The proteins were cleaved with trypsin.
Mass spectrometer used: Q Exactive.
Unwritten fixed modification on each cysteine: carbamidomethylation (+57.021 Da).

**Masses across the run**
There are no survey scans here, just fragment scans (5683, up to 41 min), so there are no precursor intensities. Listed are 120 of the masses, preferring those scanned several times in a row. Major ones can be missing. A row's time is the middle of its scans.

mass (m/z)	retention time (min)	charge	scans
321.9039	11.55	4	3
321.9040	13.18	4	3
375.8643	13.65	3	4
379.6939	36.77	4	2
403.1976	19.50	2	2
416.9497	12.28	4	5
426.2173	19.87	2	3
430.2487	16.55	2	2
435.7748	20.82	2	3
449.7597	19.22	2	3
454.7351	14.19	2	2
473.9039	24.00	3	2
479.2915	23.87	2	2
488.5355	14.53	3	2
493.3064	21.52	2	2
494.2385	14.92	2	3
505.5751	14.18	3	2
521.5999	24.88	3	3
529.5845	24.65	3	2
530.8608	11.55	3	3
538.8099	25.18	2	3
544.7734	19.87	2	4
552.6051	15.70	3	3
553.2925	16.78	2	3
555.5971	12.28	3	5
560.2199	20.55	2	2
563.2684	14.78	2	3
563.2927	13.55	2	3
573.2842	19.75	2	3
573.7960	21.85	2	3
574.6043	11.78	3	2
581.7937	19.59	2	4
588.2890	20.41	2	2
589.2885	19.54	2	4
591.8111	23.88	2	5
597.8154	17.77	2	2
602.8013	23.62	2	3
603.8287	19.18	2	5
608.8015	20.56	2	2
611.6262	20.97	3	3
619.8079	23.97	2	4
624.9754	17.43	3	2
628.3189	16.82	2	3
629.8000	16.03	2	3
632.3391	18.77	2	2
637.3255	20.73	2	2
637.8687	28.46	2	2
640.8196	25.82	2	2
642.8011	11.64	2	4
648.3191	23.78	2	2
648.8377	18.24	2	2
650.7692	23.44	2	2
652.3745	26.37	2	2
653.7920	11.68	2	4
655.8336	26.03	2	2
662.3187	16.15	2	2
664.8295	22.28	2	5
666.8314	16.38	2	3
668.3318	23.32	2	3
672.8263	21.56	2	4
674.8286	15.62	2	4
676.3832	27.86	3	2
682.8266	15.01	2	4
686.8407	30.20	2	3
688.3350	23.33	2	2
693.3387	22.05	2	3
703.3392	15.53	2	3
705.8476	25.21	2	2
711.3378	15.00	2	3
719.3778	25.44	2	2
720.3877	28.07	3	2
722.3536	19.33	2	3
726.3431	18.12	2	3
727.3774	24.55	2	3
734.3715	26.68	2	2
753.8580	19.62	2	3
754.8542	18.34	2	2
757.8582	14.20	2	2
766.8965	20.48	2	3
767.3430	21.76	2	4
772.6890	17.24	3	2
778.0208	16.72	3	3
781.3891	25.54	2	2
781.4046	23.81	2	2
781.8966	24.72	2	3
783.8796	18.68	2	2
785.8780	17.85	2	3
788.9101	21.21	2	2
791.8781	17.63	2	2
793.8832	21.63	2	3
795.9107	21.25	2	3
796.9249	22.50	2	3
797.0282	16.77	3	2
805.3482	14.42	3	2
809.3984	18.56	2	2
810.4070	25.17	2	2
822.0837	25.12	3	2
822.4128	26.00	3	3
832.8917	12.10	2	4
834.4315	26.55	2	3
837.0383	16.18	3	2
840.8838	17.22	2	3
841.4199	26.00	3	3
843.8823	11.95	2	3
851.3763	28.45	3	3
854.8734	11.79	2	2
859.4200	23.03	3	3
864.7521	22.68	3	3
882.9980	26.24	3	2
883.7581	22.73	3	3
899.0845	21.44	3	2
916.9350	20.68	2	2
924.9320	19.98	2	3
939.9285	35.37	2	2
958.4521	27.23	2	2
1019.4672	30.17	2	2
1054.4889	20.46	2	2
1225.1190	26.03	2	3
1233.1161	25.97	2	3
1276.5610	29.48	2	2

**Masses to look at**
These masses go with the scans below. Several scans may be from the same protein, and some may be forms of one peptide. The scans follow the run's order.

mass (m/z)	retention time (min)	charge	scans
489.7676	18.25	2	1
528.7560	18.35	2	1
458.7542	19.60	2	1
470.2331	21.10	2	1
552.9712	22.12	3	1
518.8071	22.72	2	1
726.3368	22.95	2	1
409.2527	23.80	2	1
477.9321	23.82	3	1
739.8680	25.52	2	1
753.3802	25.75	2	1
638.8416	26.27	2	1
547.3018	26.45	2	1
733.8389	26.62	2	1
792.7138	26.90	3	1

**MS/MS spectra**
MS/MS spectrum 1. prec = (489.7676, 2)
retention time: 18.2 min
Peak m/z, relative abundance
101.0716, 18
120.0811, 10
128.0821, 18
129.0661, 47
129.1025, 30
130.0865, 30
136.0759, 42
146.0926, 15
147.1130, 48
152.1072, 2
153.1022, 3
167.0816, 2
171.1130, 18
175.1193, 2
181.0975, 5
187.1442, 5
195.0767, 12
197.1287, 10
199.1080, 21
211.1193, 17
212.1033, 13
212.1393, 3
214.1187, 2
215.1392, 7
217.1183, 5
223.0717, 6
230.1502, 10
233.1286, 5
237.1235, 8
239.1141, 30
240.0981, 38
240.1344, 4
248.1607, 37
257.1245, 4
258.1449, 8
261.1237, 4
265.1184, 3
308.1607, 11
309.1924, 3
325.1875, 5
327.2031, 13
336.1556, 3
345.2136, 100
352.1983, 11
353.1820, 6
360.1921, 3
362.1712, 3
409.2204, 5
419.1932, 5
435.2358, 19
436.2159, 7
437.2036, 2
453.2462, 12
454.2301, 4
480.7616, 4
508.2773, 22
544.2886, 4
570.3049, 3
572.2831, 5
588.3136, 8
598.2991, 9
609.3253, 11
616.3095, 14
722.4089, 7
Assignments: y1 +K (147.1130) | y2 +T (248.1607) | y3 +P (345.2136) | y4 +Y (508.2773) | y5 +T (609.3253) | y6 +L (722.4089) | b2 +QQ (257.1245) | y1-H2O (129.1025) | y1-NH3 (130.0865) | y2-H2O (230.1502) | y3-H2O (327.2031) | b2-H2O (239.1141) | b2-NH3 (240.0981) | b3-H2O (352.1983) | b3-NH3 (353.1820) | b4-H2O (453.2462) | b4-NH3 (454.2301) | b5-H2O (616.3095) | a1 (101.0716) | parent-H2O++ (480.7616) | int PT-CO (171.1130) | int PT-H2O (181.0975) | int LT-CO (187.1442) | int LT-H2O (197.1287) | int PT (199.1080) | int LT (215.1392) | int YP-CO (233.1286) | int TY-CO (237.1235) | int YP (261.1237) | int TY (265.1184) | int TYP (362.1712) | immonium Y (136.0759)
Peptide: QQLTYPTK, 99%

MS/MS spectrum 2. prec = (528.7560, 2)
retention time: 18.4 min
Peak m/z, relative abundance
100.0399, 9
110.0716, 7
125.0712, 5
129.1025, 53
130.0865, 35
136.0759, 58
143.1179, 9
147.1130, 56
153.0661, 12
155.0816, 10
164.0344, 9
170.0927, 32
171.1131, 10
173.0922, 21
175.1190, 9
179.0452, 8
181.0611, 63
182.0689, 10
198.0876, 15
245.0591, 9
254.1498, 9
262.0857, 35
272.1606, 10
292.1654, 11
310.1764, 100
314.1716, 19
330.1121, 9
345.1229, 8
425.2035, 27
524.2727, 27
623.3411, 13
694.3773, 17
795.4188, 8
Assignments: y1 +K (147.1130) | y2 +Y (310.1764) | y3 +D (425.2035) | y4 +V (524.2727) | y5 +V (623.3411) | y6 +A (694.3773) | y7 +T (795.4188) | b2 +NM(+15.99) (262.0857) | y1-H2O (129.1025) | y1-NH3 (130.0865) | y2-H2O (292.1654) | b2-CH4SO (198.0876) | b2-NH3 (245.0591) | b3-H2O (345.1229) | int AV-CO (143.1179) | int TA-H2O (155.0816) | int AV (171.1131) | int TA (173.0922) | int TAV-H2O (254.1498) | int TAV (272.1606) | int VVD (314.1716) | immonium Y (136.0759)
Peptide: NM(+15.99)TAVVDYK, 99%

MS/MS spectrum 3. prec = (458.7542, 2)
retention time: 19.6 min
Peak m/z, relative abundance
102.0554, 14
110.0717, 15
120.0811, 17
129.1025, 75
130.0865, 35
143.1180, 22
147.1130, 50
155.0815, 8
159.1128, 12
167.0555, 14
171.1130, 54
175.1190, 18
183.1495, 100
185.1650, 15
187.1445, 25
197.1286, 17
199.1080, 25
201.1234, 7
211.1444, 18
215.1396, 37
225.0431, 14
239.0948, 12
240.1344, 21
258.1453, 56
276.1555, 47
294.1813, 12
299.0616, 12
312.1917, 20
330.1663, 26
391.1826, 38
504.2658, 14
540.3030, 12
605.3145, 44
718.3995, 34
Assignments: y1 +K (147.1130) | y2 +E (276.1555) | y3 +D (391.1826) | y4 +L (504.2658) | y5 +T (605.3145) | y6 +I (718.3995) | b2 +TP (199.1080) | b3 +I (312.1917) | y1-H2O (129.1025) | y1-NH3 (130.0865) | y2-H2O (258.1453) | b3-H2O (294.1813) | a2 (171.1130) | int PI-CO (183.1495) | int IT-CO (187.1445) | int IT-H2O (197.1286) | int PI (211.1444) | int IT (215.1396) | int TLD (330.1663) | int PITLD (540.3030) | immonium E (102.0554)
Peptide: TPITLDEK, 95%

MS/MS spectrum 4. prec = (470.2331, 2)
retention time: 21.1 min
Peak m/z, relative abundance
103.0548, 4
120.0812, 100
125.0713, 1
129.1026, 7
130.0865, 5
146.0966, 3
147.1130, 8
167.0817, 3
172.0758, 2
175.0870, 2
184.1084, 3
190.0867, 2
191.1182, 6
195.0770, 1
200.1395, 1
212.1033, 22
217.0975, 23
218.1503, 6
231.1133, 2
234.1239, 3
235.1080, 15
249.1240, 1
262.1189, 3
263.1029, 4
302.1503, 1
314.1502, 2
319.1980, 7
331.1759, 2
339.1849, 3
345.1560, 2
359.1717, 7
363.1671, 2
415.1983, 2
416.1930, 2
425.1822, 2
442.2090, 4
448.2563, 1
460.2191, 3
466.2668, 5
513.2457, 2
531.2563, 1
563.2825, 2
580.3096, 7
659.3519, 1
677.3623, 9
Assignments: y1 +K (147.1130) | y2 +A (218.1503) | y3 +T (319.1980) | y4 +F (466.2668) | y5 +N (580.3096) | y6 +P (677.3623) | y6++ (339.1849) | b2 +FD (263.1029) | y1-H2O (129.1026) | y1-NH3 (130.0865) | y2-H2O (200.1395) | y4-H2O (448.2563) | y5-NH3 (563.2825) | y6-H2O (659.3519) | a2 (235.1080) | int PN-CO (184.1084) | int PN (212.1033) | int FT-H2O (231.1133) | int NF-CO (234.1239) | int FT (249.1240) | int NF (262.1189) | int NFT-H2O (345.1560) | int PNF (359.1717) | int NFT (363.1671) | int PNFT (460.2191) | int PNFTA (531.2563) | immonium F (120.0812)
Peptide: FDPNFTAK, 99%

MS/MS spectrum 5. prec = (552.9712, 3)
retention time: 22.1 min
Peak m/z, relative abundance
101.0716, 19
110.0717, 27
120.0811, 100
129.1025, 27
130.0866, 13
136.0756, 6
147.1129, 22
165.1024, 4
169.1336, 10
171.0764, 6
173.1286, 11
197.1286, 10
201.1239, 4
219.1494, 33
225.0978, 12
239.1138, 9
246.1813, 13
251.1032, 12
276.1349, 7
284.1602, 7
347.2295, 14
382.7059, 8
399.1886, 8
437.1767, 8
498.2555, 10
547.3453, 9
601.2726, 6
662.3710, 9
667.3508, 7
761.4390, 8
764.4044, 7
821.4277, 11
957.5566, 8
Assignments: y1 +K (147.1129) | y2 +V (246.1813) | y3 +T (347.2295) | y5 +SI (547.3453) | y6 +D (662.3710) | y7 +V (761.4390) | y9 +PV (957.5566) | y1-H2O (129.1025) | y1-NH3 (130.0866) | a2 (219.1494) | int PV-CO (169.1336) | int SI-CO (173.1286) | int PV (197.1286) | int SI (201.1239) | int HS (225.0978) | int TH (239.1138) | int FQ (276.1349) | int SPV (284.1602) | int PVVDS (498.2555) | immonium Q (101.0716) | immonium H (110.0717) | immonium F (120.0811)
Peptide: VFQTHSPVVDSITVK, 99%

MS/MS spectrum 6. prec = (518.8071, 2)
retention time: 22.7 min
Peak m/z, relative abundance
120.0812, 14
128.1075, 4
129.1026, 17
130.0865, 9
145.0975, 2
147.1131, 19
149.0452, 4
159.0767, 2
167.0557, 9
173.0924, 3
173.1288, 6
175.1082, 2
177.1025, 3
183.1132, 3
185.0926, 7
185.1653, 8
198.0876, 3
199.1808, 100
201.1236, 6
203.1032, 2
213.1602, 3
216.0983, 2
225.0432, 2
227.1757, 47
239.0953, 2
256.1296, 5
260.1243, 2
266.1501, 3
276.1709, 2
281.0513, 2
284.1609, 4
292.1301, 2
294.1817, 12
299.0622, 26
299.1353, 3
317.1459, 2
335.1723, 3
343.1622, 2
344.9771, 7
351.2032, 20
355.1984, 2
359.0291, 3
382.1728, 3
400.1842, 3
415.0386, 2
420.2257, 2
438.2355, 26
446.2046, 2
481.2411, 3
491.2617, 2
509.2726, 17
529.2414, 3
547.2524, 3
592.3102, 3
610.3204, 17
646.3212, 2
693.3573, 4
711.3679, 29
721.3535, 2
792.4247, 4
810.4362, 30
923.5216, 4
Assignments: y1 +K (147.1131) | y2 +F (294.1817) | y3 +G (351.2032) | y4 +S (438.2355) | y5 +A (509.2726) | y6 +T (610.3204) | y7 +T (711.3679) | y8 +V (810.4362) | y9 +L (923.5216) | b2 +LL (227.1757) | y1-H2O (129.1026) | y1-NH3 (130.0865) | y2-H2O (276.1709) | y4-H2O (420.2257) | y5-H2O (491.2617) | y6-H2O (592.3102) | y7-H2O (693.3573) | y8-H2O (792.4247) | a2 (199.1808) | int TA-CO (145.0975) | int AS (159.0767) | int TA (173.0924) | int VT-CO (173.1288) | int TT-CO (175.1082) | int VT-H2O (183.1132) | int TT-H2O (185.0926) | int LV-CO (185.1653) | int ASG-H2O (198.0876) | int VT (201.1236) | int TT (203.1032) | int LV (213.1602) | int ASG (216.0983) | int TAS (260.1243) | int SGF (292.1301) | int TASG (317.1459) | immonium F (120.0812)
Peptide: LLVTTASGFK, 99%

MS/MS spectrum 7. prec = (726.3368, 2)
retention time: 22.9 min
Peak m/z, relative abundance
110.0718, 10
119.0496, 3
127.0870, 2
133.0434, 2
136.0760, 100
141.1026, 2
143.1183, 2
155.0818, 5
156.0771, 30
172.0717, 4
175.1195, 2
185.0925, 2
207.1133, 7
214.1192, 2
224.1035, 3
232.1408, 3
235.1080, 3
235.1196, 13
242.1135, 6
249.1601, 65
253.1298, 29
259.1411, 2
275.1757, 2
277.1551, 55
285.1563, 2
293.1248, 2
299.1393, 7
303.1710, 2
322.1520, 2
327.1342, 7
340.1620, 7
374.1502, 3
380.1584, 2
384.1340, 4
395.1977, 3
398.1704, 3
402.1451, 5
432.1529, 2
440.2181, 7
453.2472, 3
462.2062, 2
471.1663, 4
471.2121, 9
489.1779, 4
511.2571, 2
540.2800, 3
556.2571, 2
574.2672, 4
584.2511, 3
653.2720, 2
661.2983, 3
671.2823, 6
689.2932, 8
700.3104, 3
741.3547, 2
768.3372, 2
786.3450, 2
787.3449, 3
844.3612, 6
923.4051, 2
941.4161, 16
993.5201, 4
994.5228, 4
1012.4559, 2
Assignments: y1 +H (156.0771) | y2 +P (253.1298) | y3 +S (340.1620) | y4 +L (453.2472) | y5 +S (540.2800) | y6 +C (700.3104) | y7 +S (787.3449) | y8 +G (844.3612) | y9 +P (941.4161) | y9++ (471.2121) | y10 +A (1012.4559) | b2 +LY (277.1551) | b3 +Y (440.2181) | b4 +A (511.2571) | y2-H2O (235.1196) | y3-H2O (322.1520) | y9-H2O (923.4051) | y9-H2O++ (462.2062) | a2 (249.1601) | int PG-CO (127.0870) | int PG (155.0818) | int SP (185.0925) | int YA-CO (207.1133) | int PGS-H2O (224.1035) | int YA (235.1080) | int PGS (242.1135) | int YY-CO (299.1393) | int YY (327.1342) | int YYA (398.1704) | int PGSC (402.1451) | int PGSCS (489.1779) | immonium H (110.0718) | immonium C(cam) (133.0434) | immonium Y (136.0760)
Peptide: LYYAPGSCSLSPH, 99%

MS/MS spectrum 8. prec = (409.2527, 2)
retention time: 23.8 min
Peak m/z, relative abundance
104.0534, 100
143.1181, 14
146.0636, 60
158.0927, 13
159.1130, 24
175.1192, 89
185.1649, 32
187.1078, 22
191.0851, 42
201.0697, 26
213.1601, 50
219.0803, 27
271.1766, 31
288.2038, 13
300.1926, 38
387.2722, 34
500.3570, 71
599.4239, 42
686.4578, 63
Assignments: y1 +R (175.1192) | y2 +I (288.2038) | y3 +V (387.2722) | y4 +L (500.3570) | y5 +V (599.4239) | y6 +S (686.4578) | b2 +MS (219.0803) | y1-NH3 (158.0927) | y2-NH3 (271.1766) | b2-H2O (201.0697) | a2 (191.0851) | int SV-CO (159.1130) | int VL-CO (185.1649) | int SV (187.1078) | int VL (213.1601) | int SVL (300.1926) | immonium M (104.0534)
Peptide: MSVLVIR, 50%; or MSVLVLR, 50%
I/L variants: identical fragment masses.

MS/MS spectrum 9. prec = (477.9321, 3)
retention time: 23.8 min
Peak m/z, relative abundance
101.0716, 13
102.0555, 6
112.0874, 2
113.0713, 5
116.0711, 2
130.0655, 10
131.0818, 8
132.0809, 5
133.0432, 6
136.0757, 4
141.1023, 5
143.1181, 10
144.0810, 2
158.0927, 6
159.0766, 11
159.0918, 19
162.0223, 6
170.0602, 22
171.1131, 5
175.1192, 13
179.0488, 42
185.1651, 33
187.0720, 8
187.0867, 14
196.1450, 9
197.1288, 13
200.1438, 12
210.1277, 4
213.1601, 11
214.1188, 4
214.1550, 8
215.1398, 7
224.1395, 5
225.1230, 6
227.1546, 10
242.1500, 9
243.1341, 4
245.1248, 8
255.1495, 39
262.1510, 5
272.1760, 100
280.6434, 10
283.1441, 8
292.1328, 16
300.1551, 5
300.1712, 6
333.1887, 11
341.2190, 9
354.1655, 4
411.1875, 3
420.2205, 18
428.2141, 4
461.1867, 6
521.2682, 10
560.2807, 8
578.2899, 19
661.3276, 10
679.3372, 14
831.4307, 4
Assignments: y1 +R (175.1192) | y2 +S (262.1510) | y3 +A (333.1887) | y4 +S (420.2205) | y5 +T (521.2682) | y6 +G (578.2899) | y7 +T (679.3372) | b2 +VI (213.1601) | b3 +Q (341.2190) | y1-NH3 (158.0927) | y2-NH3 (245.1248) | y6-H2O (560.2807) | y6-H2O++ (280.6434) | y7-H2O (661.3276) | y9-H2O (831.4307) | a2 (185.1651) | int LEG (300.1551) | int QLEG (428.2141) | immonium Q (101.0716) | immonium E (102.0555) | immonium R-NH3 (112.0874)
Peptide: VIQLEGITGTSASR, 99%

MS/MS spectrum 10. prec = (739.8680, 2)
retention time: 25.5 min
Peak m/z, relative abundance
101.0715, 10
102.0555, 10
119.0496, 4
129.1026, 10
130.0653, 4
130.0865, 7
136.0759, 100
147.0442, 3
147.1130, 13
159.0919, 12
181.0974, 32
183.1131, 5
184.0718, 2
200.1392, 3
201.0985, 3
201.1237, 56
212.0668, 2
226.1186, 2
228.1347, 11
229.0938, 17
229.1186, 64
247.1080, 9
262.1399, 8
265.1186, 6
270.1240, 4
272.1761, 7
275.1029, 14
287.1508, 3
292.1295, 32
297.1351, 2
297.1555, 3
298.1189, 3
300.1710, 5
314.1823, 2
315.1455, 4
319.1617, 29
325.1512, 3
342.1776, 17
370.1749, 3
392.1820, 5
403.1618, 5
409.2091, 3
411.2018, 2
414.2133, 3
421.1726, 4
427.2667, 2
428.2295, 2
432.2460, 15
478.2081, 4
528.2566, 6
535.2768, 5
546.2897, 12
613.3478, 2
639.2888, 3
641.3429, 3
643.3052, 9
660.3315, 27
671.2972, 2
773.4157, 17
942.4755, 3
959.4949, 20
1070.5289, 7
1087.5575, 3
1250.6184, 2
Assignments: y1 +K (147.1130) | y2 +D (262.1399) | y3 +G (319.1617) | y4 +I (432.2460) | y5 +N (546.2897) | y6 +N (660.3315) | y7 +I (773.4157) | y8 +W (959.4949) | y9 +Q (1087.5575) | y10 +Y (1250.6184) | b2 +VE (229.1186) | b3 +Y (392.1820) | y1-H2O (129.1026) | y1-NH3 (130.0865) | y6-NH3 (643.3052) | y8-NH3 (942.4755) | y9-NH3 (1070.5289) | y9-H2O++ (535.2768) | a2 (201.1237) | int IN-CO (200.1392) | int NN-CO (201.0985) | int IN (228.1347) | int NN (229.0938) | int WI-CO (272.1761) | int QW-CO (287.1508) | int YQ (292.1295) | int WI (300.1710) | int QW (315.1455) | int INN (342.1776) | int EYQ-H2O (403.1618) | int WIN (414.2133) | int EYQ (421.1726) | int QWI (428.2295) | int YQW (478.2081) | int WINN (528.2566) | immonium Q (101.0715) | immonium E (102.0555) | immonium Y (136.0759) | immonium W (159.0919)
Peptide: VEYQWINNIGDK, 99%

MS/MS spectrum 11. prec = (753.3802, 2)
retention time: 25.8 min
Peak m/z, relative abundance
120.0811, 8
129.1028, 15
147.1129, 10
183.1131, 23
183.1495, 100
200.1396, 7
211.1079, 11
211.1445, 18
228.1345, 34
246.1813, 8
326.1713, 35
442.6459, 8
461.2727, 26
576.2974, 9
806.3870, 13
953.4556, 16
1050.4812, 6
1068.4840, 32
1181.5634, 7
Assignments: y1 +K (147.1129) | y2 +V (246.1813) | y5 +GGT (461.2727) | y6 +D (576.2974) | y8 +TE (806.3870) | y9 +F (953.4556) | y10 +D (1068.4840) | y11 +I (1181.5634) | b2 +LN (228.1345) | y1-H2O (129.1028) | y10-H2O (1050.4812) | b2-NH3 (211.1079) | a2 (200.1396) | int PI-CO (183.1495) | int PI (211.1445) | int PID (326.1713) | immonium F (120.0811)
Peptide: LNPIDFTEDGGTVK, 99%

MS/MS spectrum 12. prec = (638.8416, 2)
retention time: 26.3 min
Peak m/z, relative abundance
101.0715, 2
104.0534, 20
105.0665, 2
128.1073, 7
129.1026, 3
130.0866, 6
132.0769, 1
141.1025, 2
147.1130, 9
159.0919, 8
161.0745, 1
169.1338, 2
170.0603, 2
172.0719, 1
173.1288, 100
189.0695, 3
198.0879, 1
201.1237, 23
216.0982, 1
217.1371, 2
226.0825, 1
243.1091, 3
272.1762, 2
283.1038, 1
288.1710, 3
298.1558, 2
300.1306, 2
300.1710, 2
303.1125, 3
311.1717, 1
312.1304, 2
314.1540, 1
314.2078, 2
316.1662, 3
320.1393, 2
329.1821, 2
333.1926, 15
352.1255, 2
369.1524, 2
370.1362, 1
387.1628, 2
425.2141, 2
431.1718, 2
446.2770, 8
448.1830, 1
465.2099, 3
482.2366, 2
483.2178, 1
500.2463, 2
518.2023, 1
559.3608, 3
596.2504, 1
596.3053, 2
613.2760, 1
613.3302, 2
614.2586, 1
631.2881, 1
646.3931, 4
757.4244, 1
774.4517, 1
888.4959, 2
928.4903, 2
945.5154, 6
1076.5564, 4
Assignments: y1 +K (147.1130) | y2 +W (333.1926) | y3 +L (446.2770) | y4 +L (559.3608) | y5 +S (646.3931) | y6 +Q (774.4517) | y7 +N (888.4959) | y8 +G (945.5154) | y9 +M (1076.5564) | b2 +SI (201.1237) | b6 (631.2881) | y1-H2O (129.1026) | y1-NH3 (130.0866) | y2-NH3 (316.1662) | y6-NH3 (757.4244) | y8-NH3 (928.4903) | b3-H2O (314.1540) | b6-H2O (613.2760) | b6-NH3 (614.2586) | a2 (173.1288) | int MG-CO (161.0745) | int GN (172.0719) | int MG (189.0695) | int QS-H2O (198.0879) | int QS (216.0982) | int NQ (243.1091) | int LW-CO (272.1762) | int GNQ (300.1306) | int LW (300.1710) | int MGN (303.1125) | int QSL-H2O (311.1717) | int SLL (314.2078) | int QSL (329.1821) | int GNQS (387.1628) | int MGNQ (431.1718) | immonium Q (101.0715) | immonium M (104.0534) | immonium W (159.0919)
Peptide: SIMGNQSLLWK, 99%

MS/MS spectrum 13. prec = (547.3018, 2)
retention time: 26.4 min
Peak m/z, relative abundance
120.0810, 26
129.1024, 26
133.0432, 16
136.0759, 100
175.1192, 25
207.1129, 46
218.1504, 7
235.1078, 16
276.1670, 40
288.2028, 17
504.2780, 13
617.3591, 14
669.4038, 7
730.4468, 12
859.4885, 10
Assignments: y1 +R (175.1192) | y2 +L (288.2028) | y4 +SE (504.2780) | y5 +L (617.3591) | y6 +L (730.4468) | y7 +E (859.4885) | b2 +AY (235.1078) | a2 (207.1129) | immonium Y (136.0759)
Peptide: AYELLSELR, 99%

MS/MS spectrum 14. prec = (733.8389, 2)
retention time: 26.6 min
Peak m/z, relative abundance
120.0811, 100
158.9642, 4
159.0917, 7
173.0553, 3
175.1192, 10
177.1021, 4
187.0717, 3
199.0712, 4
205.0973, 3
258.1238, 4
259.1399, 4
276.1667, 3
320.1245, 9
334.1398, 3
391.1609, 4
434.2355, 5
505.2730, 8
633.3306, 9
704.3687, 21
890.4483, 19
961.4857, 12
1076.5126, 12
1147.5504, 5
Assignments: y1 +R (175.1192) | y2 +T (276.1667) | y4 +GT (434.2355) | y5 +A (505.2730) | y6 +Q (633.3306) | y7 +A (704.3687) | y8 +W (890.4483) | y9 +A (961.4857) | y10 +D (1076.5126) | y11 +A (1147.5504) | b2 +DG (173.0553) | b3 +F (320.1245) | b4 +A (391.1609) | y2-NH3 (259.1399) | int GF-CO (177.1021) | int AD (187.0717) | int GF (205.0973) | int AW (258.1238) | int FAD (334.1398) | immonium F (120.0811) | immonium W (159.0917)
Peptide: DGFADAWAQAGTTR, 99%

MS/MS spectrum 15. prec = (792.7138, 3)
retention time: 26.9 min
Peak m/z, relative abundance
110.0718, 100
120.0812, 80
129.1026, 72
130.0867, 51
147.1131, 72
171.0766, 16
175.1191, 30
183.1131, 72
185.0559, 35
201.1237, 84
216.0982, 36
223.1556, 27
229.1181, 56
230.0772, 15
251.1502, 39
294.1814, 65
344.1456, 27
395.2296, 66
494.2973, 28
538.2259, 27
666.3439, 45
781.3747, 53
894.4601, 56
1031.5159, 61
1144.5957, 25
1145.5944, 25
Assignments: y1 +K (147.1131) | y2 +F (294.1814) | y3 +T (395.2296) | y4 +V (494.2973) | y6 +GD (666.3439) | y7 +D (781.3747) | y8 +I (894.4601) | y9 +H (1031.5159) | y10 +L (1144.5957) | b2 +LD (229.1181) | b3 +D (344.1456) | y1-H2O (129.1026) | y1-NH3 (130.0867) | a2 (201.1237) | int NT (216.0982) | int LH-CO (223.1556) | int DN (230.0772) | int LH (251.1502) | immonium H (110.0718) | immonium F (120.0812) | y10 isotope (1145.5944)
Peptide: LDDNTNTDETILHIDGDVTFK, 99%

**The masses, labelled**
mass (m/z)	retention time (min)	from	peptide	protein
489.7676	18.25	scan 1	QQLTYPTK	-
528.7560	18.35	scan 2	NM(+15.99)TAVVDYK	-
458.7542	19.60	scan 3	TPITLDEK	-
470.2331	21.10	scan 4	FDPNFTAK	-
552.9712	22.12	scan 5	VFQTHSPVVDSITVK	-
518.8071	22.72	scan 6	LLVTTASGFK	-
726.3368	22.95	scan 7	LYYAPGSCSLSPH	-
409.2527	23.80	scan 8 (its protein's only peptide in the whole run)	MSVLVIR (I or L uncertain)	Mlxip (rests on one peptide)
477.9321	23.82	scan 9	VIQLEGITGTSASR	-
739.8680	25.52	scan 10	VEYQWINNIGDK	-
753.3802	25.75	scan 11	LNPIDFTEDGGTVK	-
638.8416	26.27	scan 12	SIMGNQSLLWK	-
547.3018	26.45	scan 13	AYELLSELR	-
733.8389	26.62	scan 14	DGFADAWAQAGTTR	-
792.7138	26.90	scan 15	LDDNTNTDETILHIDGDVTFK	-